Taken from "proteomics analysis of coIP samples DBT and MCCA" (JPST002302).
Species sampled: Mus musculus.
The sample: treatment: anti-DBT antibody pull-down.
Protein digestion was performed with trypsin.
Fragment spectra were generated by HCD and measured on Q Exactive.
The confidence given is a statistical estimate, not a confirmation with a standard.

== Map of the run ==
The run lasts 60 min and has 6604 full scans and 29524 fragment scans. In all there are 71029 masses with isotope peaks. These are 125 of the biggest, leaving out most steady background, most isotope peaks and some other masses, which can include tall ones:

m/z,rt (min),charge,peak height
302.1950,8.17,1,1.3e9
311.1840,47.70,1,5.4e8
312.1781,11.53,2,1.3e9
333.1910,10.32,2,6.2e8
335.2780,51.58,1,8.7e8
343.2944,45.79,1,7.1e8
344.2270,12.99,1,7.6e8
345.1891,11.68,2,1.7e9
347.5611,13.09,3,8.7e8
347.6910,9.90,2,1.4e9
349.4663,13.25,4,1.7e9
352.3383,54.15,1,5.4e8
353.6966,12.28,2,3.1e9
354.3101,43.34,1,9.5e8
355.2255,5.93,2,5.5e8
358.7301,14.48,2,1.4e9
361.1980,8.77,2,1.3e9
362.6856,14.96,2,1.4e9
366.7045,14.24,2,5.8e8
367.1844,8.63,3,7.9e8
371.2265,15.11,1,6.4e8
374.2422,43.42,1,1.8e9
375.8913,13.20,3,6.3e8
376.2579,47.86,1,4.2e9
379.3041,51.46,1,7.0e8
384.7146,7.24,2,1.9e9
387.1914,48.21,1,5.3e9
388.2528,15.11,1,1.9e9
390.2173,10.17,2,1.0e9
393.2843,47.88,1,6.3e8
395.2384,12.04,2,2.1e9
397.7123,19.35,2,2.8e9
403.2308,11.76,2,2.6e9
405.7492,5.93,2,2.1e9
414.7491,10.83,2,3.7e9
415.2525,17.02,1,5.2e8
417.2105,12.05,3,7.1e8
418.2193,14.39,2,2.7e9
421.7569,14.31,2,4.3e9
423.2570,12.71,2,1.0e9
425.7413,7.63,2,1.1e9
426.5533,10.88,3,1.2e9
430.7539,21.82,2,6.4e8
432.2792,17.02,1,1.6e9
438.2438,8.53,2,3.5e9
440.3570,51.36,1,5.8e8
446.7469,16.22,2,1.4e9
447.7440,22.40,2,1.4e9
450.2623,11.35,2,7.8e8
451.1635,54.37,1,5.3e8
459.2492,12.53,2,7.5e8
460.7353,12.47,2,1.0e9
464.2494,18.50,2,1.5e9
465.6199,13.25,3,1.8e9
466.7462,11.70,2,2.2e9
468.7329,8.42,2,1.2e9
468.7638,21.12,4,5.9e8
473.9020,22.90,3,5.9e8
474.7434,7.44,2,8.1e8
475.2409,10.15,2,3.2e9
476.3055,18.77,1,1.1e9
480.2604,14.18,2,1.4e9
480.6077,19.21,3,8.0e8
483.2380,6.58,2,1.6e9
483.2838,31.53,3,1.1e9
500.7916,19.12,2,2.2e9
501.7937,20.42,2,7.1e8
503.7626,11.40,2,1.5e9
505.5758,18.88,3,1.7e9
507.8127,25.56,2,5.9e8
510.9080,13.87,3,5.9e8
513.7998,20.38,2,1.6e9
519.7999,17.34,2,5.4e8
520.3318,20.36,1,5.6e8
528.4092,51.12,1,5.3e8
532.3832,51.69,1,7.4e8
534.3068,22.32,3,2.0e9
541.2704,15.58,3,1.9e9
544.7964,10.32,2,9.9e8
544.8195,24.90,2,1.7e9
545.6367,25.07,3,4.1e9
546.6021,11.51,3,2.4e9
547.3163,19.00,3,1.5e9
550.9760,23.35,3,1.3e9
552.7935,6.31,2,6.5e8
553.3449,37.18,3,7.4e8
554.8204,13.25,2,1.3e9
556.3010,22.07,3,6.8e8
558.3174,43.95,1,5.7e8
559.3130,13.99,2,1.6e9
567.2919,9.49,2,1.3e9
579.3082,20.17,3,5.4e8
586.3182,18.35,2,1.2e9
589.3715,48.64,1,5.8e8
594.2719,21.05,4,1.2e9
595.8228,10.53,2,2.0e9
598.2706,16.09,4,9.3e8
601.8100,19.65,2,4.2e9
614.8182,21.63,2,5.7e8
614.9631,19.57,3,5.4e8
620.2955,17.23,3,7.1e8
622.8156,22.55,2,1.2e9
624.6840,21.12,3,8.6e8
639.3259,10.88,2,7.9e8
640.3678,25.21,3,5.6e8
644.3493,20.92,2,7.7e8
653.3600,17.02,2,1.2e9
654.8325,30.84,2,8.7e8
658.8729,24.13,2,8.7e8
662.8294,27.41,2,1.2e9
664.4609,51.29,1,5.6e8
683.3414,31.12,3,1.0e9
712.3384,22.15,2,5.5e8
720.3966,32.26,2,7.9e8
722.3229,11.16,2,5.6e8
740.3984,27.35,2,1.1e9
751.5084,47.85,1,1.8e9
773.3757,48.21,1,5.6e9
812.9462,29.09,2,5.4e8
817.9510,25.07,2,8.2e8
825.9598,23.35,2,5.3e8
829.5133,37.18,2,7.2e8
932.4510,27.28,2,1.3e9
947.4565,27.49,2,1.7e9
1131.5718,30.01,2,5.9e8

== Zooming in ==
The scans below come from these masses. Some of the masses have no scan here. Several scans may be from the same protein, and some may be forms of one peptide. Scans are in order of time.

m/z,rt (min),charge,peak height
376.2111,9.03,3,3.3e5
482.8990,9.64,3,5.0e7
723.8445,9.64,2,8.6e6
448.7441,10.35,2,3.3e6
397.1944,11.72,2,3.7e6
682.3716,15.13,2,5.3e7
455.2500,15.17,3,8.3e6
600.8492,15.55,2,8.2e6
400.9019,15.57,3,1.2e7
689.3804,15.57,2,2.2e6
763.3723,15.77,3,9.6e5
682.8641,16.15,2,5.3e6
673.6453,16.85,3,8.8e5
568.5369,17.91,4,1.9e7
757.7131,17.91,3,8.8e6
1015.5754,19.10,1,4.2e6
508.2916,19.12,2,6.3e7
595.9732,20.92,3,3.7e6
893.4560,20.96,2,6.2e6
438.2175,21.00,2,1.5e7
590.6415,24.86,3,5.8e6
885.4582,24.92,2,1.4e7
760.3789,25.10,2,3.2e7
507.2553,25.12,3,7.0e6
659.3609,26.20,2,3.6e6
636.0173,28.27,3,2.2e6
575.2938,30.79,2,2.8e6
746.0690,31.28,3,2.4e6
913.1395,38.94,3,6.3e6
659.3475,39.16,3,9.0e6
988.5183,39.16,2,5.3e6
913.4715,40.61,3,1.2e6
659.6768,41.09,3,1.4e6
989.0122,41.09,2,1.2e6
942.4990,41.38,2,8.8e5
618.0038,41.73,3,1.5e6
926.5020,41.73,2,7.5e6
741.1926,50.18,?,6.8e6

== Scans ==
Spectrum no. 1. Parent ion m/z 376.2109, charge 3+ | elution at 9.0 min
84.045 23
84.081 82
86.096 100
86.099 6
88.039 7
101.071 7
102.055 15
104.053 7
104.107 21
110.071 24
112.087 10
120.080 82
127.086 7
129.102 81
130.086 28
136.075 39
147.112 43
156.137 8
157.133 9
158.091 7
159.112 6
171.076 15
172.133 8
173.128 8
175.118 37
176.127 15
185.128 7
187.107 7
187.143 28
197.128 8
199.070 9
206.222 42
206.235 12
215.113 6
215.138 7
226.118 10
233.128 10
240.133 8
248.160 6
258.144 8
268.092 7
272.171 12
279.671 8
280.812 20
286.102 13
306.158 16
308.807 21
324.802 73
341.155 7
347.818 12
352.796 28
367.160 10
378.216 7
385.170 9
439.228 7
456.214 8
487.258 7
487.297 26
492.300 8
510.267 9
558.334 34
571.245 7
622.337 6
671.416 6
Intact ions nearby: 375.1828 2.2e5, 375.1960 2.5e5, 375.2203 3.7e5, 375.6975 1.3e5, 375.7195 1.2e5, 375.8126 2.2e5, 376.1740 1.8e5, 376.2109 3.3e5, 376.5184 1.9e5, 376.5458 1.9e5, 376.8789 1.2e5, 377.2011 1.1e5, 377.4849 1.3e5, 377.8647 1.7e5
Marked peaks: 175.118 (y1 +R), 272.171 (y2 +P), 487.297 (y4 +SK), 558.334 (y5 +A), 279.671 (y5^2+), 671.416 (y6 +I), 199.070 (b2 +[+26.0157]-DG), 286.102 (b3 +S), 385.170 (b4 +V), 158.091 (y1-NH3), 268.092 (b3-H2O), 367.160 (b4-H2O), 171.076 (a2), 240.133 (internal SVA-H2O), 258.144 (internal SVA), 84.081 (imm(K-NH3)), 86.096 (imm(L/I)), 88.039 (imm(D)), 112.087 (imm(R-NH3))
Candidate: [+26.0157]-DGSVAIASKPR
Conf.: 0.75

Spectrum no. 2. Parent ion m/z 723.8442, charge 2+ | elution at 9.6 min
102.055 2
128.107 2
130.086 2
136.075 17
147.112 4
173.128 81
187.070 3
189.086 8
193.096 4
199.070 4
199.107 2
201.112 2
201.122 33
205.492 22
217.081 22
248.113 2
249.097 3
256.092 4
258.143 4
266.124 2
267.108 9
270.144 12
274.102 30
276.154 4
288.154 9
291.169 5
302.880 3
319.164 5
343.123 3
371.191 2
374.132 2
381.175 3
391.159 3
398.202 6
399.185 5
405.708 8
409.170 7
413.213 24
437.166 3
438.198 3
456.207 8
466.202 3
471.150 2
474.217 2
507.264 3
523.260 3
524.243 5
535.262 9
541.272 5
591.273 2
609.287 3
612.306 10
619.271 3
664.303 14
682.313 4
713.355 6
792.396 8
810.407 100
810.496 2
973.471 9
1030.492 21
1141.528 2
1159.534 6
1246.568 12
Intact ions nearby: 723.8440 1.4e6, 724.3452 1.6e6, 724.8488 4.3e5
Marked peaks: 147.112 (y1 +K), 276.154 (y2 +E), 413.213 (y3 +H), 541.272 (y4 +Q), 612.306 (y5 +A), 713.355 (y6 +T), 810.407 (y7 +P), 405.708 (y7^2+), 973.471 (y8 +Y), 1030.492 (y9 +G), 1159.534 (y10 +E), 1246.568 (y11 +S), 201.122 (b2 +SL), 288.154 (b3 +S), 474.217 (b5 +EG), 130.086 (y1-NH3), 258.143 (y2-H2O), 523.260 (y4-H2O), 524.243 (y4-NH3), 792.396 (y7-H2O), 1141.528 (y10-H2O), 270.144 (b3-H2O), 399.185 (b4-H2O), 456.207 (b5-H2O), 619.271 (b6-H2O), 173.128 (a2), 187.070 (internal EG), 189.086 (internal SE-CO), 199.070 (internal SE-H2O), 199.107 (internal PT), 217.081 (internal SE), 249.097 (internal HE-H2O), 256.092 (internal SEG-H2O), 266.124 (internal QH), 267.108 (internal HE), 274.102 (internal SEG), 398.202 (internal PTAQ), 437.166 (internal SEGY), 466.202 (internal AQHE), 535.262 (internal PTAQH), 664.303 (internal PTAQHE), 102.055 (imm(E)), 136.075 (imm(Y))
Candidate: SLSEGYPTAQHEK
Conf.: 0.99

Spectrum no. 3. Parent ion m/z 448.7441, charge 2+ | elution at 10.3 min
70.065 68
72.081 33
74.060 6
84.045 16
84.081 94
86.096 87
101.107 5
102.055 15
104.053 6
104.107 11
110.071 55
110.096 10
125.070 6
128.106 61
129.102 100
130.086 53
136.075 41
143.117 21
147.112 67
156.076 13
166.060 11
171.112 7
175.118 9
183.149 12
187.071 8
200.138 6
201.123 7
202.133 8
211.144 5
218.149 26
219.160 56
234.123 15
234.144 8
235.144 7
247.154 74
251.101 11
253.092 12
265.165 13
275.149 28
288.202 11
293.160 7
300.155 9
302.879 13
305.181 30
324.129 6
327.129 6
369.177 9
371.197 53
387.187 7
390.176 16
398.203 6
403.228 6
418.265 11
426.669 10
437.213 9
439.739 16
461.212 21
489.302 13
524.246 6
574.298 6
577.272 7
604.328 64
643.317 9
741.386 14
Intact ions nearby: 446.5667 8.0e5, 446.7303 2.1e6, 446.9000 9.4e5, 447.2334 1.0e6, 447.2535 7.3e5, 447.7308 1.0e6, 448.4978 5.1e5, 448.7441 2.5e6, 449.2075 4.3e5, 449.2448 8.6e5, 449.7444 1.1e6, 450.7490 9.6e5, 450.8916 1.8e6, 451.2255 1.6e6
Marked peaks: 147.112 (y1 +K), 218.149 (y2 +A), 305.181 (y3 +S), 418.265 (y4 +L), 489.302 (y5 +A), 604.328 (y6 +D), 741.386 (y7 +H), 371.197 (y7^2+), 293.160 (b2 +[+42.0106]-LH), 129.102 (y1-H2O), 130.086 (y1-NH3), 200.138 (y2-H2O), 201.123 (y2-NH3), 275.149 (b2-H2O), 390.176 (b3-H2O), 461.212 (b4-H2O), 574.298 (b5-H2O), 128.106 (a1), 265.165 (a2), 439.739 (parent-H2O^2+), 187.071 (internal DA), 253.092 (internal HD), 300.155 (internal DAL), 324.129 (internal HDA), 387.187 (internal DALS), 437.213 (internal HDAL), 84.081 (imm(K-NH3)), 86.096 (imm(L/I)), 101.107 (imm(K)), 110.071 (imm(H))
Candidate: [+42.0106]-LHDALSAK
Conf.: 0.90

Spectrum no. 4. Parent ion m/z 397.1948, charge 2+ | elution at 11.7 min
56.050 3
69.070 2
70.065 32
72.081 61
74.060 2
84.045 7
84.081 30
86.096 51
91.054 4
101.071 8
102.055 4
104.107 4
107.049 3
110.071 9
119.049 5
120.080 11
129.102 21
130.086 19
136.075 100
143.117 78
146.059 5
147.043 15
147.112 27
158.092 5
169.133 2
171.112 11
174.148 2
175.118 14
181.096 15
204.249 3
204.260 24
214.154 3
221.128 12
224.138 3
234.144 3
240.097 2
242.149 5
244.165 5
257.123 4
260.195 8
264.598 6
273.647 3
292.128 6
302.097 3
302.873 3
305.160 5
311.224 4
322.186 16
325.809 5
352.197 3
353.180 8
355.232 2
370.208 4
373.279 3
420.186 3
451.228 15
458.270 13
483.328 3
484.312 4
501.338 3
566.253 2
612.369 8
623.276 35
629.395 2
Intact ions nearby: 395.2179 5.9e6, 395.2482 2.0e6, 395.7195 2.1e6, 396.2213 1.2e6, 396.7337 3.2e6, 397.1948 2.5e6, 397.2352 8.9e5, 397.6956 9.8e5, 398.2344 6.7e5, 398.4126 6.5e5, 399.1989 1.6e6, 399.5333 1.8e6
Marked peaks: 175.118 (y1 +R), 322.186 (y2 +F), 451.228 (y3 +E), 566.253 (y4 +D), 623.276 (y5 +G), 171.112 (b2 +AV), 158.092 (y1-NH3), 305.160 (y2-NH3), 143.117 (a2), 302.097 (internal GDE), 72.081 (imm(V)), 84.045 (imm(E-H2O)), 102.055 (imm(E)), 120.080 (imm(F))
Candidate: AVGDEFR
Conf.: 0.98

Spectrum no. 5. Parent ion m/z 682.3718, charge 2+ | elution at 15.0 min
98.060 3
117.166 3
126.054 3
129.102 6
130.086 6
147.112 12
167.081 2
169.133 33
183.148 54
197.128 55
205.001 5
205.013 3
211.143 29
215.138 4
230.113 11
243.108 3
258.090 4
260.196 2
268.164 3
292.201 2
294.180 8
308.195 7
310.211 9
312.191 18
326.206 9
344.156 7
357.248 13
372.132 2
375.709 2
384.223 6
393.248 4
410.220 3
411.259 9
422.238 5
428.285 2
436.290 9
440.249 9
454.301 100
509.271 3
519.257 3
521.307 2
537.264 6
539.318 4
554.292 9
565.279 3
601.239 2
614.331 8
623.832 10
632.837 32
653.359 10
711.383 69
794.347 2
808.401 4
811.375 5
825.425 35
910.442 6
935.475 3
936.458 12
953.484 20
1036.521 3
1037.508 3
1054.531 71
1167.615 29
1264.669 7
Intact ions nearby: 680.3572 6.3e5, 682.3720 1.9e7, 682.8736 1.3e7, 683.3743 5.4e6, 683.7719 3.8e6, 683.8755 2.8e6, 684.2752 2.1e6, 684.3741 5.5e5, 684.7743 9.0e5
Marked peaks: 147.112 (y1 +K), 260.196 (y2 +L), 357.248 (y3 +P), 454.301 (y4 +P), 614.331 (y5 +C[+57.0215]), 711.383 (y6 +P), 825.425 (y7 +N), 953.484 (y8 +Q), 1054.531 (y9 +T), 1167.615 (y10 +I), 1264.669 (y11 +P), 632.837 (y11^2+), 197.128 (b2 +VP), 310.211 (b3 +I), 411.259 (b4 +T), 539.318 (b5 +Q), 653.359 (b6 +N), 910.442 (b8 +PC[+57.0215]), 129.102 (y1-H2O), 130.086 (y1-NH3), 436.290 (y4-H2O), 808.401 (y7-NH3), 936.458 (y8-NH3), 1036.521 (y9-H2O), 1037.508 (y9-NH3), 519.257 (y9-NH3^2+), 623.832 (y11-H2O^2+), 292.201 (b3-H2O), 393.248 (b4-H2O), 521.307 (b5-H2O), 169.133 (a2), 183.148 (internal PI-CO), 211.143 (internal PI), 215.138 (internal IT), 230.113 (internal TQ), 243.108 (internal QN), 258.090 (internal PC[+57.0215]), 294.180 (internal PIT-H2O), 308.195 (internal PPL), 312.191 (internal PIT), 344.156 (internal TQN), 372.132 (internal NPC[+57.0215]), 440.249 (internal PITQ), 554.292 (internal PITQN), 565.279 (internal PC[+57.0215]PPL)
Candidate: VPITQNPC[+57.0215]PPLK
Conf.: 0.99

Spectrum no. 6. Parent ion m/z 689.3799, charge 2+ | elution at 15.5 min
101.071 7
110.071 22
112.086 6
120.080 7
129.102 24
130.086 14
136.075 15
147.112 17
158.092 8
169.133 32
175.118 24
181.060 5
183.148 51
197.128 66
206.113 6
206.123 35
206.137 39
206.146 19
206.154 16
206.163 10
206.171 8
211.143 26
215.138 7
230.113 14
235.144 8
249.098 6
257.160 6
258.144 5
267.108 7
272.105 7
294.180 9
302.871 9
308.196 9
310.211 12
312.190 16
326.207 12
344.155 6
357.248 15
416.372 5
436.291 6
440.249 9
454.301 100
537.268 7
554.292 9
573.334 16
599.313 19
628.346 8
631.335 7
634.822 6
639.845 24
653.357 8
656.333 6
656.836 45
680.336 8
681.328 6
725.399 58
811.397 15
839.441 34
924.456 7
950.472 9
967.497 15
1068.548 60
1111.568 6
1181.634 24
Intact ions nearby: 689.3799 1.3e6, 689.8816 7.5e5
Against scan 5, this peptide measures about 14.02 Da heavier. The peaks in common include that scan's b2, b3, b6, y1, y3 and y4. Shifted by that mass: scan 5's b8 to 924.456, y5 to 628.346, y6 to 725.399, y7 to 839.441, y8 to 967.497.
Marked peaks: 147.112 (y1 +K), 357.248 (y3 +PL), 454.301 (y4 +P), 628.346 (y5 +C[+71.0371]), 725.399 (y6 +P), 839.441 (y7 +N), 967.497 (y8 +Q), 1068.548 (y9 +T), 1181.634 (y10 +I), 639.845 (y11^2+ +P), 197.128 (b2 +VP), 310.211 (b3 +I), 653.357 (b6 +TQN), 924.456 (b8 +PC[+71.0371]), 129.102 (y1-H2O), 130.086 (y1-NH3), 436.291 (y4-H2O), 950.472 (y8-NH3), 631.335 (y11-NH3^2+), 169.133 (a2), 183.148 (internal PI-CO), 211.143 (internal PI), 215.138 (internal IT), 230.113 (internal TQ), 272.105 (internal PC[+71.0371]), 294.180 (internal PIT-H2O), 308.196 (internal PPL), 312.190 (internal PIT), 344.155 (internal TQN), 440.249 (internal PITQ), 554.292 (internal PITQN), 101.071 (imm(Q))
Candidate: VPITQNPC[+71.0371]PPLK
Conf.: 0.90

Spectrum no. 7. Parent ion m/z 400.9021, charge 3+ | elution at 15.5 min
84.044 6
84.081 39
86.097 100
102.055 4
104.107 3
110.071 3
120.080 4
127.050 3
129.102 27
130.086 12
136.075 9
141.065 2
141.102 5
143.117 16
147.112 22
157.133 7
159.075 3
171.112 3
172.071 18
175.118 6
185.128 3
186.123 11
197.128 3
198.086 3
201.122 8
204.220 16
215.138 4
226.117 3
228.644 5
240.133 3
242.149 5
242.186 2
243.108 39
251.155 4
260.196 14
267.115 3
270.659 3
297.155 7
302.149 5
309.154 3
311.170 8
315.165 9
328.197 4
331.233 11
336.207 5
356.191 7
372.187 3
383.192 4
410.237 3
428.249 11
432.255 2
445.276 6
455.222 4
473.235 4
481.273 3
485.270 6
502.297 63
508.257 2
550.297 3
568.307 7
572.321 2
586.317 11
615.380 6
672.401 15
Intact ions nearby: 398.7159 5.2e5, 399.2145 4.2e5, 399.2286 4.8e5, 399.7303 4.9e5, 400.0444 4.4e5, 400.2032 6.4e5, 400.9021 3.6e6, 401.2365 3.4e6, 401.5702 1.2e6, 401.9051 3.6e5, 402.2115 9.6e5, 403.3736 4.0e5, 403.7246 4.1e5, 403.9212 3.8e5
Marked peaks: 147.112 (y1 +K), 260.196 (y2 +L), 331.233 (y3 +A), 445.276 (y4 +N), 502.297 (y5 +G), 615.380 (y6 +L), 672.401 (y7 +G), 186.123 (b2 +GK), 315.165 (b3 +E), 428.249 (b4 +L), 586.317 (b6 +TG), 129.102 (y1-H2O), 130.086 (y1-NH3), 242.186 (y2-H2O), 485.270 (y5-NH3), 297.155 (b3-H2O), 410.237 (b4-H2O), 568.307 (b6-H2O), 141.065 (internal TG-H2O), 143.117 (internal GL-CO), 157.133 (internal AL-CO), 159.075 (internal TG), 171.112 (internal GL), 172.071 (internal GN), 185.128 (internal AL), 197.128 (internal LT-H2O), 215.138 (internal LT), 243.108 (internal GNA), 356.191 (internal LGNA), 84.044 (imm(E-H2O)), 84.081 (imm(K-NH3)), 86.097 (imm(L/I)), 102.055 (imm(E))
Candidate: GKELTGLGNALK
Conf.: 0.99

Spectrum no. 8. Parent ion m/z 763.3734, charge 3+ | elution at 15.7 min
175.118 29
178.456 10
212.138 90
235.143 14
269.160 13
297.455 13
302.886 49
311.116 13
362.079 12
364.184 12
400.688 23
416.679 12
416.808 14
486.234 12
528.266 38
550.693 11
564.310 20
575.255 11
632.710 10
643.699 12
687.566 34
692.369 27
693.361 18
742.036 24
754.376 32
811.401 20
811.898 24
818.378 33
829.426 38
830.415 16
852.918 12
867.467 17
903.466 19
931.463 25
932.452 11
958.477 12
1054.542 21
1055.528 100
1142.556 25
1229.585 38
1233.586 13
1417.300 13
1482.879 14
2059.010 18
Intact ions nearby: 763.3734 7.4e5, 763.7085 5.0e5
Marked peaks: 175.118 (y1 +R), 564.310 (y4 +ELF), 692.369 (y5 +Q), 829.426 (y6 +H), 958.477 (y7 +Q[+0.9840]), 1055.528 (y8 +P), 528.266 (y8^2+), 1142.556 (y9 +S), 1229.585 (y10 +S), 818.378 (b7), 931.463 (b8 +L), 1233.586 (b11 +QSS), 754.376 (b7-CH4SO), 400.688 (b7-H2O^2+), 867.467 (b8-CH4SO), 903.466 (a8), 742.036 (parent-CH4SO^3+)
Candidate: IRENM[+15.9949]ASLQSSPQ[+0.9840]HQELFR
Conf.: 0.70
Lower-ranked matches: IRENM[+15.9949]ASLQSSPQHQ[+0.9840]ELFR 0.25

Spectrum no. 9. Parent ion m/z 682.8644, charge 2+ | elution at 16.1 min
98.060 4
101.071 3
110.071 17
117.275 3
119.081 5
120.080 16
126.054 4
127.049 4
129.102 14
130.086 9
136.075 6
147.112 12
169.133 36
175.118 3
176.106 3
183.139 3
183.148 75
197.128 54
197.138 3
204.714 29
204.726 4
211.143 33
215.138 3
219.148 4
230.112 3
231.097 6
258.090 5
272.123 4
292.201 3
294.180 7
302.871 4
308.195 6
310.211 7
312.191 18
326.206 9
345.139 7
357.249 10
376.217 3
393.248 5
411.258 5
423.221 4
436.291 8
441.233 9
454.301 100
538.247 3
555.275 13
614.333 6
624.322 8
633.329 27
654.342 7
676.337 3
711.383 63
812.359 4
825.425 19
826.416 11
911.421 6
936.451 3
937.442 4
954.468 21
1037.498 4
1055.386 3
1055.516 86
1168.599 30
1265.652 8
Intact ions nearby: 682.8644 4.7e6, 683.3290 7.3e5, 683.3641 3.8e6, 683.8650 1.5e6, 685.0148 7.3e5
Compared with scan 5, this peptide measures about 0.99 Da heavier. The peaks in common include that scan's b3, b4, y1, y3, y4, y5, y6 and y7. Moved by the same mass: scan 5's b6 to 654.342, b8 to 911.421, y8 to 954.468, y9 to 1055.516, y10 to 1168.599.
Marked peaks: 147.112 (y1 +K), 357.249 (y3 +PL), 454.301 (y4 +P), 614.333 (y5 +C[+57.0215]), 711.383 (y6 +P), 825.425 (y7 +N), 954.468 (y8 +Q[+0.9840]), 1055.516 (y9 +T), 1168.599 (y10 +I), 1265.652 (y11 +P), 633.329 (y11^2+), 197.128 (b2 +VP), 310.211 (b3 +I), 411.258 (b4 +T), 654.342 (b6 +Q[+0.9840]N), 911.421 (b8 +PC[+57.0215]), 129.102 (y1-H2O), 130.086 (y1-NH3), 436.291 (y4-H2O), 937.442 (y8-NH3), 1037.498 (y9-H2O), 624.322 (y11-H2O^2+), 292.201 (b3-H2O), 393.248 (b4-H2O), 169.133 (a2), 183.148 (internal PI-CO), 211.143 (internal PI), 215.138 (internal IT), 231.097 (internal TQ[+0.9840]), 258.090 (internal PC[+57.0215]), 294.180 (internal PIT-H2O), 308.195 (internal PPL), 312.191 (internal PIT), 345.139 (internal TQ[+0.9840]N), 441.233 (internal PITQ[+0.9840]), 555.275 (internal PITQ[+0.9840]N)
Candidate: VPITQ[+0.9840]NPC[+57.0215]PPLK
Conf.: 0.75
Lower-ranked matches: VPITQN[+0.9840]PC[+57.0215]PPLK 0.25

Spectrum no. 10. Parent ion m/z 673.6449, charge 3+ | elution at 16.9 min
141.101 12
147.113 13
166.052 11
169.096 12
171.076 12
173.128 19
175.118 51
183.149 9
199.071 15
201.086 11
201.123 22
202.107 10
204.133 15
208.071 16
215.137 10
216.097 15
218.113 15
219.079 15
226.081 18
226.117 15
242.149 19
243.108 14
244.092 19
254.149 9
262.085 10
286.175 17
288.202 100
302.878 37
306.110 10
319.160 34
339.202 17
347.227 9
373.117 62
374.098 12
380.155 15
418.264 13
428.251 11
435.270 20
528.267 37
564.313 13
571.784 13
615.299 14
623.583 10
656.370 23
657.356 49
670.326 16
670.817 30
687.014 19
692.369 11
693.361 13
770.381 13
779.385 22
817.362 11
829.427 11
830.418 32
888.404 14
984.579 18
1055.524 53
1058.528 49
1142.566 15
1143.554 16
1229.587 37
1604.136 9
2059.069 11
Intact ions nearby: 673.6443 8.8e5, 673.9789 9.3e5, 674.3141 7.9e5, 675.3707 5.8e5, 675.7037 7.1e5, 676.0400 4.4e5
Marked peaks: 175.118 (y1 +R), 435.270 (y3 +LF), 564.313 (y4 +E), 692.369 (y5 +Q), 829.427 (y6 +H), 1055.524 (y8 +PQ[+0.9840]), 528.267 (y8^2+), 1142.566 (y9 +S), 571.784 (y9^2+), 1229.587 (y10 +S), 615.299 (y10^2+), 779.385 (y13^2+ +SLQ), 244.092 (b2 +EN), 670.326 (y11-H2O^2+), 670.817 (y11-NH3^2+), 770.381 (y13-H2O^2+), 226.081 (b2-H2O), 373.117 (b3-H2O), 374.098 (b3-NH3), 216.097 (a2), 306.110 (internal M[+15.9949]AS)
Candidate: ENM[+15.9949]ASLQSSPQ[+0.9840]HQELFR
Conf.: 0.55
Lower-ranked matches: ENM[+15.9949]ASLQSSPQHQ[+0.9840]ELFR 0.40

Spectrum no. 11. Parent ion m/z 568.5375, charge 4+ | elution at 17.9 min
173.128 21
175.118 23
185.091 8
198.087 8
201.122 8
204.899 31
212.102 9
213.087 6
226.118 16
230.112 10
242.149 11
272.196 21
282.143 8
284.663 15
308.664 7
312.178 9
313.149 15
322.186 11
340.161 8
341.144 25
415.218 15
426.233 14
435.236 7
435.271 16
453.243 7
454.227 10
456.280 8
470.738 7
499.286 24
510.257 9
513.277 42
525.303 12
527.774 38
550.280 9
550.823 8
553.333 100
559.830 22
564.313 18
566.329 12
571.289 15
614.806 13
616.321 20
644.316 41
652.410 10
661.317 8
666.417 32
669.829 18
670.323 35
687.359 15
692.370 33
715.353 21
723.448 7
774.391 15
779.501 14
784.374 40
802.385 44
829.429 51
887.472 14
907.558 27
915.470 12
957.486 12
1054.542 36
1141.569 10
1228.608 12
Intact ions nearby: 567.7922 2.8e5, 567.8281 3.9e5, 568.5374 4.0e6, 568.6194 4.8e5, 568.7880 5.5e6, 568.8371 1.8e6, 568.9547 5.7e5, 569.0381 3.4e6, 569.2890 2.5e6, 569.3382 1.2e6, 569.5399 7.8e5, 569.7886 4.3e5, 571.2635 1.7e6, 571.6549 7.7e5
Marked peaks: 175.118 (y1 +R), 322.186 (y2 +F), 435.271 (y3 +L), 564.313 (y4 +E), 692.370 (y5 +Q), 829.429 (y6 +H), 415.218 (y6^2+), 957.486 (y7 +Q), 1054.542 (y8 +P), 527.774 (y8^2+), 1141.569 (y9 +S), 571.289 (y9^2+), 1228.608 (y10 +S), 614.806 (y10^2+), 513.277 (b4), 644.316 (b5 +M), 715.353 (b6 +A), 802.385 (b7 +S), 915.470 (b8 +L), 470.738 (y7-NH3^2+), 669.829 (y11-H2O^2+), 670.323 (y11-NH3^2+), 784.374 (b7-H2O), 616.321 (a5), 687.359 (a6), 774.391 (a7), 887.472 (a8), 173.128 (internal SL-CO), 185.091 (internal SP), 201.122 (internal SL), 226.118 (internal PQ), 242.149 (internal LQ), 313.149 (internal SPQ)
Candidate: IRENMASLQSSPQHQELFR
Conf.: 0.99

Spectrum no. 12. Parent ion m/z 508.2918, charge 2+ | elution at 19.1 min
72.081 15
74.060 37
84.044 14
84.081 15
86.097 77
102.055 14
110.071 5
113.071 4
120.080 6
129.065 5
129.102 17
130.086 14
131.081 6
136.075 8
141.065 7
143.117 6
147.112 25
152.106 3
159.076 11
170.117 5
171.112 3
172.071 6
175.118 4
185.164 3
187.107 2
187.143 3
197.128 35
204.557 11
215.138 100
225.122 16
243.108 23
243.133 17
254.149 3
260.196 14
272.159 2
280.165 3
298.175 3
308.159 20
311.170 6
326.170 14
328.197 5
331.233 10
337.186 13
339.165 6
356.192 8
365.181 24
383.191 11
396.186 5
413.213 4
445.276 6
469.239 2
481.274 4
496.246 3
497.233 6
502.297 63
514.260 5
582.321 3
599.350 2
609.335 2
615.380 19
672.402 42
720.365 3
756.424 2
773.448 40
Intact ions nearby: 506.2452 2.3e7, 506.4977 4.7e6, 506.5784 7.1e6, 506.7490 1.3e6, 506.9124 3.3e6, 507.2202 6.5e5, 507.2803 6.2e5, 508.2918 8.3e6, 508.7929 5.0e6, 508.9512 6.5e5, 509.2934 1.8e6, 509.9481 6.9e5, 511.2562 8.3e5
Against scan 7, this peptide measures about 185.12 Da lighter. The peaks in common include scan 7's y1, y2, y3, y4, y5, y6 and y7. Shifted by that mass: that scan's b4 to 243.133 (b2 here).
Marked peaks: 147.112 (y1 +K), 260.196 (y2 +L), 331.233 (y3 +A), 445.276 (y4 +N), 502.297 (y5 +G), 615.380 (y6 +L), 672.402 (y7 +G), 773.448 (y8 +T), 243.133 (b2 +EL), 129.102 (y1-H2O), 130.086 (y1-NH3), 756.424 (y8-NH3), 225.122 (b2-H2O), 326.170 (b3-H2O), 383.191 (b4-H2O), 102.055 (a1), 215.138 (a2), 131.081 (internal TG-CO), 141.065 (internal TG-H2O), 143.117 (internal GL-CO), 159.076 (internal TG), 171.112 (internal GL), 172.071 (internal GN), 243.108 (internal GNA), 254.149 (internal LTG-H2O), 272.159 (internal LTG), 356.192 (internal LGNA), 74.060 (imm(T)), 84.044 (imm(E-H2O)), 84.081 (imm(K-NH3)), 86.097 (imm(L/I))
Candidate: ELTGLGNALK
Conf.: 0.99

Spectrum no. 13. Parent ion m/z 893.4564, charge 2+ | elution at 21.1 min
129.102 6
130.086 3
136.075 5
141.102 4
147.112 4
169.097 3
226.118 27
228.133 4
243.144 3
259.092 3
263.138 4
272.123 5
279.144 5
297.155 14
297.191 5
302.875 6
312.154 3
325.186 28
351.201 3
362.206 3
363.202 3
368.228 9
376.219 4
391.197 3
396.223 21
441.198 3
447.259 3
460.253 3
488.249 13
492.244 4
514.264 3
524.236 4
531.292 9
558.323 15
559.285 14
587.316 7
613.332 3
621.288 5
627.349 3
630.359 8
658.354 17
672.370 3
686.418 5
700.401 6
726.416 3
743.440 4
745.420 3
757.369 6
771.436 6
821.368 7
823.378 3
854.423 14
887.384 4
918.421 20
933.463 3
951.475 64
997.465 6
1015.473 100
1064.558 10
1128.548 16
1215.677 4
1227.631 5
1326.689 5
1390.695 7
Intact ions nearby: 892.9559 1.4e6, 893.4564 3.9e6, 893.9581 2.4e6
Marked peaks: 147.112 (y1 +K), 524.236 (y4 +EM[+15.9949]T), 821.368 (y7 +PAE), 918.421 (y8 +P), 1015.473 (y9 +P), 1128.548 (y10 +L), 1227.631 (y11 +V), 1390.695 (y12 +Y), 169.097 (b2 +AP), 297.155 (b3 +Q), 396.223 (b4 +V), 559.285 (b5 +Y), 658.354 (b6 +V), 771.436 (b7 +L), 129.102 (y1-H2O), 130.086 (y1-NH3), 757.369 (y7-CH4SO), 854.423 (y8-CH4SO), 951.475 (y9-CH4SO), 997.465 (y9-H2O), 1064.558 (y10-CH4SO), 1326.689 (y12-CH4SO), 279.144 (b3-H2O), 141.102 (a2), 368.228 (a4), 531.292 (a5), 630.359 (a6), 743.440 (a7), 226.118 (internal PQ), 228.133 (internal QV), 259.092 (internal EE), 263.138 (internal VY), 325.186 (internal PQV), 362.206 (internal VYV), 363.202 (internal PPPA), 376.219 (internal YVL), 391.197 (internal QVY), 488.249 (internal PQVY), 492.244 (internal PPPAE), 587.316 (internal PQVYV), 621.288 (internal PPPAEE), 700.401 (internal PQVYVL), 136.075 (imm(Y))
Candidate: APQVYVLPPPAEEM[+15.9949]TK
Conf.: 0.99

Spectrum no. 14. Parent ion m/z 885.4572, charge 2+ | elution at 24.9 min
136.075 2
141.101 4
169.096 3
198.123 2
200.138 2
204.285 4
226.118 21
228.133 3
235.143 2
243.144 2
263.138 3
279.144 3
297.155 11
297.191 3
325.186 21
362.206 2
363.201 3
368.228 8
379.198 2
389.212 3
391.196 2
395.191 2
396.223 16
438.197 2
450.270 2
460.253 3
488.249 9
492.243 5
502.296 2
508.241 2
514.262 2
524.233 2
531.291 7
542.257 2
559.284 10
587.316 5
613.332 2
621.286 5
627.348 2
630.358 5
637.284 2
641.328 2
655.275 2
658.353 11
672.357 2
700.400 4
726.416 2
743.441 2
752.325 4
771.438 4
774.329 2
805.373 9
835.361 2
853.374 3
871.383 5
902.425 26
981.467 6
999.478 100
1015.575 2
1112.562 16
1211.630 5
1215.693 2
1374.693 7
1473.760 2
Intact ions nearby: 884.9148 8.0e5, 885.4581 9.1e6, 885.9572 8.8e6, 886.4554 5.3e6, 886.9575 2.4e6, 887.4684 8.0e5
Relative to scan 13, the neutral mass is about 16.00 Da lighter. Shared peaks include that scan's b2, b3, b4, b5, b6 and b7. Moved by the same mass: that scan's y4 to 508.241, y7 to 805.373, y8 to 902.425, y9 to 999.478, y10 to 1112.562.
Marked peaks: 379.198 (y3 +MTK), 508.241 (y4 +E), 637.284 (y5 +E), 805.373 (y7 +PA), 902.425 (y8 +P), 999.478 (y9 +P), 1112.562 (y10 +L), 1211.630 (y11 +V), 1374.693 (y12 +Y), 1473.760 (y13 +V), 169.096 (b2 +AP), 297.155 (b3 +Q), 396.223 (b4 +V), 559.284 (b5 +Y), 658.353 (b6 +V), 771.438 (b7 +L), 981.467 (y9-H2O), 279.144 (b3-H2O), 542.257 (b5-NH3), 641.328 (b6-NH3), 141.101 (a2), 368.228 (a4), 531.291 (a5), 630.358 (a6), 743.441 (a7), 198.123 (internal PQ-CO), 200.138 (internal QV-CO), 226.118 (internal PQ), 228.133 (internal QV), 235.143 (internal VY-CO), 263.138 (internal VY), 325.186 (internal PQV), 362.206 (internal VYV), 363.201 (internal PPPA), 391.196 (internal QVY), 395.191 (internal PPAE), 488.249 (internal PQVY), 492.243 (internal PPPAE), 524.233 (internal PPAEE), 587.316 (internal PQVYV), 621.286 (internal PPPAEE), 655.275 (internal PPAEEM), 700.400 (internal PQVYVL), 136.075 (imm(Y))
Candidate: APQVYVLPPPAEEMTK
Conf.: 0.99

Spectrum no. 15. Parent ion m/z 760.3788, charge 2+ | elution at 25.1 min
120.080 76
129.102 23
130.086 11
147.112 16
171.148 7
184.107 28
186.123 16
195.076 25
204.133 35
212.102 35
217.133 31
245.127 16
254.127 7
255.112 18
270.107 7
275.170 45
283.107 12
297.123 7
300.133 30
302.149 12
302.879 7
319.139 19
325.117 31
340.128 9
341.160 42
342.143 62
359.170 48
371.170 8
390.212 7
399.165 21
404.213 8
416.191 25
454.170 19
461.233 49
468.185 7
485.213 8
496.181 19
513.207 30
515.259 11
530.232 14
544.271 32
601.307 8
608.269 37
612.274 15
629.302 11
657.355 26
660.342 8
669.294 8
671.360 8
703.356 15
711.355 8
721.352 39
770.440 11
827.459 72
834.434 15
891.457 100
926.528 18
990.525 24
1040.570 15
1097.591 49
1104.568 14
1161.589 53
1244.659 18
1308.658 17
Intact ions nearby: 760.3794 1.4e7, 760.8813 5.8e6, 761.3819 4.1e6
Marked peaks: 147.112 (y1 +K), 204.133 (y2 +G), 275.170 (y3 +A), 404.213 (y4 +E), 461.233 (y5 +G), 608.269 (y6 +M[+15.9949]), 721.352 (y7 +L), 834.434 (y8 +L), 891.457 (y9 +G), 990.525 (y10 +V), 1104.568 (y11 +N), 1161.589 (y12 +G), 1308.658 (y13 +F), 703.356 (y14^2+ +P), 212.102 (b2 +NP), 359.170 (b3 +F), 416.191 (b4 +G), 530.232 (b5 +N), 629.302 (b6 +V), 129.102 (y1-H2O), 130.086 (y1-NH3), 186.123 (y2-H2O), 657.355 (y7-CH4SO), 770.440 (y8-CH4SO), 827.459 (y9-CH4SO), 926.528 (y10-CH4SO), 1040.570 (y11-CH4SO), 544.271 (y11-NH3^2+), 1097.591 (y12-CH4SO), 1244.659 (y13-CH4SO), 671.360 (y14-CH4SO^2+), 195.076 (b2-NH3), 341.160 (b3-H2O), 342.143 (b3-NH3), 399.165 (b4-NH3), 513.207 (b5-NH3), 612.274 (b6-NH3), 669.294 (b7-NH3), 184.107 (a2), 601.307 (a6), 217.133 (internal PF-CO), 245.127 (internal PF), 302.149 (internal PFG), 319.139 (internal FGN), 515.259 (internal PFGNV), 120.080 (imm(F))
Candidate: NPFGNVGLLM[+15.9949]GEAGK
Conf.: 0.99

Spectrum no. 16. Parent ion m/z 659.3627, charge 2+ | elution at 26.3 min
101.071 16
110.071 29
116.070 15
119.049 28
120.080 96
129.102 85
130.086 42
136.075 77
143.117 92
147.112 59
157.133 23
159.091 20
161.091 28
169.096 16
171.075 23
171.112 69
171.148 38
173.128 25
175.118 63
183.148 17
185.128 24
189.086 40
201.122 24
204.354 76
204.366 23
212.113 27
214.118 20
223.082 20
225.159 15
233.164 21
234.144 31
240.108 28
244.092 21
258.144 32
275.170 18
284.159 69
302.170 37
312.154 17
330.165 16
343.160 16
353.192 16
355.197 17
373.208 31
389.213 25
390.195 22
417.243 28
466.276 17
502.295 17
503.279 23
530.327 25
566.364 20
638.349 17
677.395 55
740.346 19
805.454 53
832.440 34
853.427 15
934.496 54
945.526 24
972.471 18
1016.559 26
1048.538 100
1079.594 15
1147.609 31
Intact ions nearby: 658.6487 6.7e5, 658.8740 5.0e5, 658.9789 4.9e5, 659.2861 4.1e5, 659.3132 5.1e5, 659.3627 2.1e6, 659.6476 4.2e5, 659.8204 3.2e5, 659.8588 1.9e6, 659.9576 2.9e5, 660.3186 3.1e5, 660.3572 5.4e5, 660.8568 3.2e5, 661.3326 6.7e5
Marked peaks: 175.118 (y1 +R), 417.243 (y3 +LQ[+0.9840]), 530.327 (y4 +L), 677.395 (y5 +F), 805.454 (y6 +Q), 934.496 (y7 +E), 1048.538 (y8 +N), 1147.609 (y9 +V), 171.112 (b2 +GI), 143.117 (a2), 343.160 (internal VNE), 101.071 (imm(Q)), 120.080 (imm(F))
Candidate: GIVNEQFLLQ[+0.9840]R
Conf.: 0.90

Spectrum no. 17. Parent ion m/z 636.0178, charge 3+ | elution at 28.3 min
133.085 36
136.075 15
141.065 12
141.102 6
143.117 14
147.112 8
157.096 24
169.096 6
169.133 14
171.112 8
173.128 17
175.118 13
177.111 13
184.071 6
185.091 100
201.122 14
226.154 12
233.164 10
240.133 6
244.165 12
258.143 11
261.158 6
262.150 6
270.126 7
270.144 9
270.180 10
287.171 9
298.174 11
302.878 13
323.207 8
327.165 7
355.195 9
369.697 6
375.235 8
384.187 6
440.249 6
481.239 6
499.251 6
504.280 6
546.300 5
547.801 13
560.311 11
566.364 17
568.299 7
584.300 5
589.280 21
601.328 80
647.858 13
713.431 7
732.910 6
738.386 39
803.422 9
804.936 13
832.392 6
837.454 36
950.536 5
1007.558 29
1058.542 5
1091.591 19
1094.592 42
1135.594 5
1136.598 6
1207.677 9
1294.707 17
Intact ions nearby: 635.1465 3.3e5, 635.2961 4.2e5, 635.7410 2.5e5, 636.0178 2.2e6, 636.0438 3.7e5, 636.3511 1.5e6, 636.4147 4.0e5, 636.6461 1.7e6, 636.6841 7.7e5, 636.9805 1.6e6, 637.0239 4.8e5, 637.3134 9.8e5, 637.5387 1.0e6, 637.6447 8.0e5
Marked peaks: 175.118 (y1 +R), 262.150 (y2 +S), 375.235 (y3 +L), 504.280 (y4 +E), 601.328 (y5 +P), 738.386 (y6 +H), 369.697 (y6^2+), 837.454 (y7 +V), 950.536 (y8 +I), 1007.558 (y9 +G), 1094.592 (y10 +S), 547.801 (y10^2+), 1207.677 (y11 +L), 1294.707 (y12 +S), 647.858 (y12^2+), 732.910 (y14^2+ +GL), 804.936 (y16^2+ +GS), 185.091 (b2 +[+26.0157]-TG), 298.174 (b3 +I), 355.195 (b4 +G), 499.251 (b6 +SG), 584.300 (y5-NH3), 481.239 (b6-H2O), 157.096 (a2), 270.180 (a3), 143.117 (internal GI-CO), 171.112 (internal GI), 173.128 (internal LS-CO), 201.122 (internal LS), 240.133 (internal IGS-H2O), 258.143 (internal IGS)
Candidate: [+26.0157]-TGIGSGLSLSGIVHPELSR
Conf.: 0.85

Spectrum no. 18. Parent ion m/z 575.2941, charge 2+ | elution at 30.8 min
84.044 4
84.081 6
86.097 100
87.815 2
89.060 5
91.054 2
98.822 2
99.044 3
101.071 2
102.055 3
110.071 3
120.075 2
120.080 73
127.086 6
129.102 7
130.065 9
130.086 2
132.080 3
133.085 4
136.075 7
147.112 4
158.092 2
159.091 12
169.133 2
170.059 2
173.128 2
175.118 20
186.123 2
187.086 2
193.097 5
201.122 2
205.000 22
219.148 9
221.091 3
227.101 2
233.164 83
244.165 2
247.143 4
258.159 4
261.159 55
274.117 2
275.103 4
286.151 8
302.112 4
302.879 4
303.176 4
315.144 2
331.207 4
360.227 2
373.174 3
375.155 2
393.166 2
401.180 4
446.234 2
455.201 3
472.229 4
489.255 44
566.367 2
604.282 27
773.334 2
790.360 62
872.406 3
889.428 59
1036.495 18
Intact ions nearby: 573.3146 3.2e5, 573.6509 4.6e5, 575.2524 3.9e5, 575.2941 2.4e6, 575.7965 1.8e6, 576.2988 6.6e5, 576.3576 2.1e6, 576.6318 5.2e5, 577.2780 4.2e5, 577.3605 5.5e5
Marked peaks: 175.118 (y1 +R), 303.176 (y2 +Q), 489.255 (y3 +W), 604.282 (y4 +D), 790.360 (y5 +W), 889.428 (y6 +V), 1036.495 (y7 +F), 261.159 (b2 +IF), 360.227 (b3 +V), 158.092 (y1-NH3), 286.151 (y2-NH3), 472.229 (y3-NH3), 773.334 (y5-NH3), 872.406 (y6-NH3), 233.164 (a2), 219.148 (internal FV-CO), 247.143 (internal FV), 274.117 (internal WD-CO), 302.112 (internal WD), 315.144 (internal WQ), 401.180 (internal VWD), 84.044 (imm(Q-NH3)), 86.097 (imm(L/I)), 101.071 (imm(Q)), 120.080 (imm(F)), 159.091 (imm(W))
Candidate: IFVWDWQR
Conf.: 0.99

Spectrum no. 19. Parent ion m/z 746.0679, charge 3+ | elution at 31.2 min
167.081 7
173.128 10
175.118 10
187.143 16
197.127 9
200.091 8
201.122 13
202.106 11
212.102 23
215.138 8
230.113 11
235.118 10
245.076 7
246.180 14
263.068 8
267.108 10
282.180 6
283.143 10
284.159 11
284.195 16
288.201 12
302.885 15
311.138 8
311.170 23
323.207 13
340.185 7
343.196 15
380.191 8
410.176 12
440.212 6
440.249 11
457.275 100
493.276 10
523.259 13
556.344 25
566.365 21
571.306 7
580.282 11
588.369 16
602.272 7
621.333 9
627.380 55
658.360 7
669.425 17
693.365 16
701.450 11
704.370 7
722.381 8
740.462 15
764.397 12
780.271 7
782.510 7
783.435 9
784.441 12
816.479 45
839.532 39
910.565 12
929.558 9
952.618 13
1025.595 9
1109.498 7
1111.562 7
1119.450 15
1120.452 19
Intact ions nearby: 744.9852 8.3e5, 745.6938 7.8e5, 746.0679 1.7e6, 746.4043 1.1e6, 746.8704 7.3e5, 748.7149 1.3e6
Marked peaks: 175.118 (y1 +R), 288.201 (y2 +I), 627.380 (y5 +PLE), 740.462 (y6 +I), 910.565 (y8 +GL), 1025.595 (y9 +D), 267.108 (b2 +HE), 380.191 (b3 +I), 493.276 (b4 +I), 621.333 (b5 +Q), 311.170 (b5^2+), 722.381 (b6 +T), 704.370 (b6-H2O), 284.195 (internal GLI), 340.185 (internal PLE), 343.196 (internal IQT)
Candidate: HEIIQTLQM[+15.9949]TDGLIPLEIR
Conf.: 0.99

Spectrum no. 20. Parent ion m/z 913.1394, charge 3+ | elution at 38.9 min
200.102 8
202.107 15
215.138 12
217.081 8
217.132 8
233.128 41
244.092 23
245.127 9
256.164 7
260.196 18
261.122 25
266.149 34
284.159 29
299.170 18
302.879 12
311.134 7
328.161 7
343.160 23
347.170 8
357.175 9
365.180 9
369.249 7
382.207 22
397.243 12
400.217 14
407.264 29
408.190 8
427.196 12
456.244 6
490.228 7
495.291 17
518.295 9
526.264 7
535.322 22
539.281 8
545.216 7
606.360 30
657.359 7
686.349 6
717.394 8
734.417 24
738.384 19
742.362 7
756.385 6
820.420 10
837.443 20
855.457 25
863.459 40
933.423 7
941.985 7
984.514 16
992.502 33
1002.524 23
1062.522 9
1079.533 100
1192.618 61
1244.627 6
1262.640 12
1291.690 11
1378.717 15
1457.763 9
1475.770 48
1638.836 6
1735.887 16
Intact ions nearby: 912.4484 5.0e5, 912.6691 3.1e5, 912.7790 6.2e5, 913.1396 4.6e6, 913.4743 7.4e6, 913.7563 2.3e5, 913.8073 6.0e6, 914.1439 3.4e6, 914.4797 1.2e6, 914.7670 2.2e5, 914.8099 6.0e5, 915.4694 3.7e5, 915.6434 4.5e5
Marked peaks: 260.196 (y2 +LK), 407.264 (y3 +F), 535.322 (y4 +Q), 606.360 (y5 +A), 734.417 (y6 +Q), 863.459 (y7 +E), 992.502 (y8 +E), 1079.533 (y9 +S), 1192.618 (y10 +L), 1291.690 (y11 +V), 1378.717 (y12 +S), 1475.770 (y13 +P), 738.384 (y13^2+), 1638.836 (y14 +Y), 1735.887 (y15 +P), 941.985 (y16^2+ +F), 299.170 (b3 +GQL), 400.217 (b4 +T), 756.385 (b7 +IDQ), 855.457 (b8 +V), 1002.524 (b9 +F), 1262.640 (b11 +PY), 518.295 (y4-NH3), 717.394 (y6-NH3), 1457.763 (y13-H2O), 382.207 (b4-H2O), 495.291 (b5-H2O), 837.443 (b8-H2O), 984.514 (b9-H2O), 1244.627 (b11-H2O), 200.102 (internal QA), 215.138 (internal LT), 217.081 (internal SE), 217.132 (internal FP-CO), 233.128 (internal PY-CO), 244.092 (internal DQ), 245.127 (internal FP), 261.122 (internal PY), 266.149 (internal PSV-H2O), 284.159 (internal PSV), 328.161 (internal QAQ), 343.160 (internal DQV), 347.170 (internal AQF), 357.175 (internal IDQ), 397.243 (internal PSVL), 408.190 (internal FPY), 456.244 (internal IDQV), 490.228 (internal DQVF), 657.359 (internal PYPSVL)
Candidate: GQLTIDQVFPYPSVLSEEQAQFLK
Conf.: 0.99

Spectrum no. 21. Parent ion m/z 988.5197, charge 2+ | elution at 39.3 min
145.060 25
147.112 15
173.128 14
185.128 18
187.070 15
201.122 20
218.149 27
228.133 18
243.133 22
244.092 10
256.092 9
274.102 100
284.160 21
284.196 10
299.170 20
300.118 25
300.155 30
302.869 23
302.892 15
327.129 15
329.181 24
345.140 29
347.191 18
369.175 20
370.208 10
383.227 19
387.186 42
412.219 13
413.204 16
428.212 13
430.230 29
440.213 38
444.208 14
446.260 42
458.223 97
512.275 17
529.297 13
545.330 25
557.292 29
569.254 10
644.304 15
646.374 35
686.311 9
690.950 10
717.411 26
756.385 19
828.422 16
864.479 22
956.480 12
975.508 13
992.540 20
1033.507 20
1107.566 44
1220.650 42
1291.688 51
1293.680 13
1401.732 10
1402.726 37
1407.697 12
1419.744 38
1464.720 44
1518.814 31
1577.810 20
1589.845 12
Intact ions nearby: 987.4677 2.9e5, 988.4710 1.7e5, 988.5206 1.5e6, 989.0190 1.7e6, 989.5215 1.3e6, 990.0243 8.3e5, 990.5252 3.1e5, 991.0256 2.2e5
Marked peaks: 147.112 (y1 +K), 218.149 (y2 +A), 347.191 (y3 +E), 446.260 (y4 +V), 545.330 (y5 +V), 646.374 (y6 +T), 717.411 (y7 +A), 864.479 (y8 +F), 992.540 (y9 +Q), 1107.566 (y10 +D), 1220.650 (y11 +L), 1291.688 (y12 +A), 1419.744 (y13 +Q), 1518.814 (y14 +V), 1589.845 (y15 +A), 145.060 (b2 +SG), 274.102 (b3 +E), 387.186 (b4 +L), 458.223 (b5 +A), 557.292 (b6 +V), 756.385 (b8 +QA), 201.122 (y2-NH3), 329.181 (y3-H2O), 975.508 (y9-NH3), 1401.732 (y13-H2O), 1402.726 (y13-NH3), 256.092 (b3-H2O), 369.175 (b4-H2O), 440.213 (b5-H2O), 430.230 (a5), 529.297 (a6), 185.128 (internal LA), 187.070 (internal GE), 228.133 (internal VQ), 243.133 (internal EL), 244.092 (internal DQ), 284.196 (internal LAV), 299.170 (internal AVQ), 300.155 (internal GEL), 370.208 (internal AVQA), 428.212 (internal QALD)
Candidate: SGELAVQALDQFATVVEAK
Conf.: 0.99

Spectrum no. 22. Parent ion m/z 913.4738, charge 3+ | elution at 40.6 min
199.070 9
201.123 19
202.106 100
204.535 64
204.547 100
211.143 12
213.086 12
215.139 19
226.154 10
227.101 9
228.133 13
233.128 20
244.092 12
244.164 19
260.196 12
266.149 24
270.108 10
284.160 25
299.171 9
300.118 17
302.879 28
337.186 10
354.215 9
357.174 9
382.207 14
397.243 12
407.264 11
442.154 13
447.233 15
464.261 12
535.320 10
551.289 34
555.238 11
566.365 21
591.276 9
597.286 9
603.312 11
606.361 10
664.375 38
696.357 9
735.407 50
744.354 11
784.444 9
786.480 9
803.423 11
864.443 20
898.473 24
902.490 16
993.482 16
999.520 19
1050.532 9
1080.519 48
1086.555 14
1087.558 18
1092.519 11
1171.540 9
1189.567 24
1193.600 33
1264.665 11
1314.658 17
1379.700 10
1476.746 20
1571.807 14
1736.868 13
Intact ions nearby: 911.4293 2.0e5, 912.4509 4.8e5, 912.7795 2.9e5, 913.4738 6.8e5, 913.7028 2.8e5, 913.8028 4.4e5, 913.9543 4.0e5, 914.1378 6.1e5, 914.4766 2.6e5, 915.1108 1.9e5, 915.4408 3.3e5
Relative to scan 20, the neutral mass is about 1.00 Da heavier. The peaks in common include that scan's b3, y2, y3, y4 and y5. Moved by the same mass: that scan's y6 to 735.407, y7 to 864.443, y8 to 993.482, y9 to 1080.519, y10 to 1193.600.
Marked peaks: 260.196 (y2 +LK), 407.264 (y3 +F), 535.320 (y4 +Q), 606.361 (y5 +A), 735.407 (y6 +Q[+0.9840]), 864.443 (y7 +E), 993.482 (y8 +E), 1080.519 (y9 +S), 1193.600 (y10 +L), 1379.700 (y12 +SV), 1476.746 (y13 +P), 1736.868 (y15 +PY), 299.171 (b3 +GQL), 382.207 (b4-H2O), 266.149 (internal PSV-H2O), 284.160 (internal PSV), 357.174 (internal IDQ), 397.243 (internal PSVL)
Candidate: GQLTIDQVFPYPSVLSEEQ[+0.9840]AQFLK
Conf.: 0.90

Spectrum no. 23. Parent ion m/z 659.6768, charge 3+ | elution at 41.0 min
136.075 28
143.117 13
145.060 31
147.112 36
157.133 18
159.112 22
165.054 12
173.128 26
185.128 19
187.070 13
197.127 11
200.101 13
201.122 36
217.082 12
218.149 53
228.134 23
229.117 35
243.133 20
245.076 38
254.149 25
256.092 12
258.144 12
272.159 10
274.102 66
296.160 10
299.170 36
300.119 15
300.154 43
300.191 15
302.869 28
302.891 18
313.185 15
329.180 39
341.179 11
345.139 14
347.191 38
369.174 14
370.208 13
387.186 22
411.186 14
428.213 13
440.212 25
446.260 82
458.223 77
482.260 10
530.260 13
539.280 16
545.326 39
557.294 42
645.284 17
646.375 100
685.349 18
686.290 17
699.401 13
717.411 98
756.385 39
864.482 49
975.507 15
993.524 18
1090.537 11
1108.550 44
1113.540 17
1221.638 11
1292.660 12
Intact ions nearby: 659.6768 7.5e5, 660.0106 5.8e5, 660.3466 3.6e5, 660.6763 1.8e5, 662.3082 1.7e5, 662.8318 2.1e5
Relative to scan 21, the neutral mass is about 0.98 Da heavier. The peaks in common include that scan's y1, y2, y3, y4, y5, y6, y7 and y8. Shifted by that mass: scan 21's y9 to 993.524, y10 to 1108.550, y11 to 1221.638, y12 to 1292.660.
Marked peaks: 147.112 (y1 +K), 218.149 (y2 +A), 347.191 (y3 +E), 446.260 (y4 +V), 545.326 (y5 +V), 646.375 (y6 +T), 717.411 (y7 +A), 864.482 (y8 +F), 993.524 (y9 +Q[+0.9840]), 1108.550 (y10 +D), 1221.638 (y11 +L), 1292.660 (y12 +A), 145.060 (b2 +SG), 274.102 (b3 +E), 387.186 (b4 +L), 458.223 (b5 +A), 557.294 (b6 +V), 685.349 (b7 +Q), 756.385 (b8 +A), 1113.540 (b11 +LDQ[+0.9840]), 201.122 (y2-NH3), 329.180 (y3-H2O), 699.401 (y7-H2O), 975.507 (y9-H2O), 1090.537 (y10-H2O), 256.092 (b3-H2O), 369.174 (b4-H2O), 440.212 (b5-H2O), 539.280 (b6-H2O), 157.133 (internal LA-CO), 185.128 (internal LA), 187.070 (internal GE), 200.101 (internal QA), 217.082 (internal DQ[+0.9840]-CO), 228.134 (internal VQ), 229.117 (internal LD), 243.133 (internal EL), 245.076 (internal DQ[+0.9840]), 254.149 (internal ATV-H2O), 272.159 (internal ATV), 299.170 (internal AVQ), 300.154 (internal GEL), 300.191 (internal TVV), 313.185 (internal QAL), 370.208 (internal AVQA), 428.213 (internal QALD)
Candidate: SGELAVQALDQ[+0.9840]FATVVEAK
Conf.: 0.99

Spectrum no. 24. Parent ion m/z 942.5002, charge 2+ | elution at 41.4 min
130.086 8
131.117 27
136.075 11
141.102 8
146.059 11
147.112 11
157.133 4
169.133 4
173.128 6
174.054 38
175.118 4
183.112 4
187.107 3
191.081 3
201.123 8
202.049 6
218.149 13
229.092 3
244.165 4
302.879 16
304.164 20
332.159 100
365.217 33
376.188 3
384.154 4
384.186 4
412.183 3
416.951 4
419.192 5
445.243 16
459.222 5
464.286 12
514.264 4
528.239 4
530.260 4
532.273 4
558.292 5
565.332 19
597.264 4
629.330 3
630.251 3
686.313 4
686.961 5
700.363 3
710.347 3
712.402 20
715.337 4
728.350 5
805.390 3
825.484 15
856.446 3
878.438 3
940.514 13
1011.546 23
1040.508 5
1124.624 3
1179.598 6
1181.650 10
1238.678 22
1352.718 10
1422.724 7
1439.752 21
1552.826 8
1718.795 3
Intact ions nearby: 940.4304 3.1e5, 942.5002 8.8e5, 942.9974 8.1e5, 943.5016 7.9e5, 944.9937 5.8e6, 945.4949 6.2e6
Marked peaks: 147.112 (y1 +K), 218.149 (y2 +A), 365.217 (y3 +F), 464.286 (y4 +V), 565.332 (y5 +T), 712.402 (y6 +F), 825.484 (y7 +I), 940.514 (y8 +D), 1011.546 (y9 +A), 1124.624 (y10 +L), 1181.650 (y11 +G), 1238.678 (y12 +G), 1352.718 (y13 +N), 1439.752 (y14 +S), 1552.826 (y15 +I), 332.159 (b2 +IW[+31.9898]), 445.243 (b3 +I), 532.273 (b4 +S), 130.086 (y1-NH3), 201.123 (y2-NH3), 1422.724 (y14-NH3), 514.264 (b4-H2O), 686.313 (b6-NH3), 304.164 (a2), 229.092 (internal NGG), 376.188 (internal DIF), 419.192 (internal W[+31.9898]IS)
Candidate: IW[+31.9898]ISNGGLADIFTVFAK
Conf.: 0.90

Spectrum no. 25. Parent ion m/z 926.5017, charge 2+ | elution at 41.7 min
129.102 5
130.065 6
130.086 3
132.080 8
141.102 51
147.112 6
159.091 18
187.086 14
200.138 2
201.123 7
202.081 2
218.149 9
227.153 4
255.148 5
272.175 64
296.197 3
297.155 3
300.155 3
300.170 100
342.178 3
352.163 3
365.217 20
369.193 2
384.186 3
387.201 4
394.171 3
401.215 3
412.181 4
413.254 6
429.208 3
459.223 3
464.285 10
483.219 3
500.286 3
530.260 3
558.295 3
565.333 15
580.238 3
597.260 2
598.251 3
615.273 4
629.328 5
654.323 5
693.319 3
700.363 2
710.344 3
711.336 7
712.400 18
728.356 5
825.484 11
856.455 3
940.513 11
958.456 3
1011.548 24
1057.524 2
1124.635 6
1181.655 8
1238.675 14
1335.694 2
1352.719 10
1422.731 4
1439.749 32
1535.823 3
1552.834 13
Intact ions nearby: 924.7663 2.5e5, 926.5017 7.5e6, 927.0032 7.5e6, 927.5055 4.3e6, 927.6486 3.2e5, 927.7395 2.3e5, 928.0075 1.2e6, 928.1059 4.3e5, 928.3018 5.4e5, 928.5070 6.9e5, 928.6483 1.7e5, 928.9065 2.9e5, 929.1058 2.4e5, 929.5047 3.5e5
Relative to scan 24, the neutral mass is about 32.00 Da lighter. Recurring here: scan 24's y8, y9, y10, y11, y12, y13, y14 and y15. Shifted by that mass: scan 24's b2 to 300.170, b3 to 413.254, b4 to 500.286.
Marked peaks: 147.112 (y1 +K), 218.149 (y2 +A), 365.217 (y3 +F), 464.285 (y4 +V), 565.333 (y5 +T), 712.400 (y6 +F), 825.484 (y7 +I), 940.513 (y8 +D), 1011.548 (y9 +A), 1124.635 (y10 +L), 1181.655 (y11 +G), 1238.675 (y12 +G), 1352.719 (y13 +N), 1439.749 (y14 +S), 1552.834 (y15 +I), 300.170 (b2 +IW), 413.254 (b3 +I), 500.286 (b4 +S), 129.102 (y1-H2O), 130.086 (y1-NH3), 200.138 (y2-H2O), 201.123 (y2-NH3), 1335.694 (y13-NH3), 1422.731 (y14-NH3), 654.323 (b6-NH3), 272.175 (a2), 202.081 (internal SN), 300.155 (internal LAD), 342.178 (internal NGGL), 369.193 (internal WIS-H2O), 387.201 (internal WIS), 159.091 (imm(W))
Candidate: IWISNGGLADIFTVFAK
Conf.: 0.99

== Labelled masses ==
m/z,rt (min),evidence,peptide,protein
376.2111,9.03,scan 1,[+26.0157]-DGSVAIASKPR (uncertain),"Oxct1, if the peptide is right"
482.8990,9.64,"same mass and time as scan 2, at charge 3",SLSEGYPTAQHEK,Acadvl
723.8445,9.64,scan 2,SLSEGYPTAQHEK,Acadvl
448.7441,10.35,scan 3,[+42.0106]-LHDALSAK,Fh
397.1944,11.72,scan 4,AVGDEFR,Pofut2
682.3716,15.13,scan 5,VPITQNPC[+57.0215]PPLK,Ig-like domain-containing protein (Q9D8L4)
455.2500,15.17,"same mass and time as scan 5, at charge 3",VPITQNPC[+57.0215]PPLK,Ig-like domain-containing protein (Q9D8L4)
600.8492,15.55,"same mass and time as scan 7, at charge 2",GKELTGLGNALK,Acadvl
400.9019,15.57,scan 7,GKELTGLGNALK,Acadvl
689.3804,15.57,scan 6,VPITQNPC[+71.0371]PPLK,Ig-like domain-containing protein (Q9D8L4)
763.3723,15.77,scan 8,IRENM[+15.9949]ASLQSSPQ[+0.9840]HQELFR (site uncertain),Acadvl
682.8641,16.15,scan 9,VPITQ[+0.9840]NPC[+57.0215]PPLK (site uncertain),Ig-like domain-containing protein (Q9D8L4)
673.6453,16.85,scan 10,ENM[+15.9949]ASLQSSPQ[+0.9840]HQELFR (site uncertain),Acadvl
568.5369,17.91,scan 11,IRENMASLQSSPQHQELFR,Acadvl
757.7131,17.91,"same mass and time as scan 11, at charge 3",IRENMASLQSSPQHQELFR,Acadvl
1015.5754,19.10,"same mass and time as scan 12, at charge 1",ELTGLGNALK,Acadvl
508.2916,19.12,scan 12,ELTGLGNALK,Acadvl
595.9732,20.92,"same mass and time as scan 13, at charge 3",APQVYVLPPPAEEM[+15.9949]TK,Ig-like domain-containing protein (Q9D8L4)
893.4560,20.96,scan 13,APQVYVLPPPAEEM[+15.9949]TK,Ig-like domain-containing protein (Q9D8L4)
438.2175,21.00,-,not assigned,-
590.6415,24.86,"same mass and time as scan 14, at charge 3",APQVYVLPPPAEEMTK,Ig-like domain-containing protein (Q9D8L4)
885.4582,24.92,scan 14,APQVYVLPPPAEEMTK,Ig-like domain-containing protein (Q9D8L4)
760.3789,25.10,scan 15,NPFGNVGLLM[+15.9949]GEAGK,Acadvl
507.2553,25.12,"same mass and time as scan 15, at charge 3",NPFGNVGLLM[+15.9949]GEAGK,Acadvl
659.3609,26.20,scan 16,GIVNEQFLLQ[+0.9840]R,Acadvl
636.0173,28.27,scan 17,[+26.0157]-TGIGSGLSLSGIVHPELSR,Acadvl
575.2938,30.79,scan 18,IFVWDWQR,Selenbp1 (or a close relative)
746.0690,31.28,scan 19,HEIIQTLQM[+15.9949]TDGLIPLEIR,Selenbp1 (or a close relative)
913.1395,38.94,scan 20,GQLTIDQVFPYPSVLSEEQAQFLK,Acadvl
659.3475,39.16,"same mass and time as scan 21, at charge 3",SGELAVQALDQFATVVEAK,Acadvl
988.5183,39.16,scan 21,SGELAVQALDQFATVVEAK,Acadvl
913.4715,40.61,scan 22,GQLTIDQVFPYPSVLSEEQ[+0.9840]AQFLK,Acadvl
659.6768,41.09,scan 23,SGELAVQALDQ[+0.9840]FATVVEAK,Acadvl
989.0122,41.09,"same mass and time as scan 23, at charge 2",SGELAVQALDQ[+0.9840]FATVVEAK,Acadvl
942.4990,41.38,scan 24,IW[+31.9898]ISNGGLADIFTVFAK,Acadvl
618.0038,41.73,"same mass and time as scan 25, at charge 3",IWISNGGLADIFTVFAK,Acadvl
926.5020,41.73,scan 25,IWISNGGLADIFTVFAK,Acadvl
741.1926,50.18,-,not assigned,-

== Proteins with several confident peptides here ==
- Scans 2, 7, 8, 10, 11, 12, 15, 16, 17, 20, 21, 22, 23, 24 and 25: 11 peptides of Very long-chain specific acyl-CoA dehydrogenase, mitochondrial (Acadvl, P50544). These scans cover residues 81-104, 249-265, 482-508, 514-551, 558-568, 589-601 and 615-633 of its 656 residues.
- Scans 5, 6, 9, 13 and 14: 2 peptides of Ig-like domain-containing protein (Q9D8L4). These scans cover residues 239-250 and 371-386 of its 473 residues.
- Scans 18 and 19: 2 peptides of Methanethiol oxidase (Selenbp1, P17563). These scans cover residues 228-254 of its 472 residues. Each could also come from a close relative.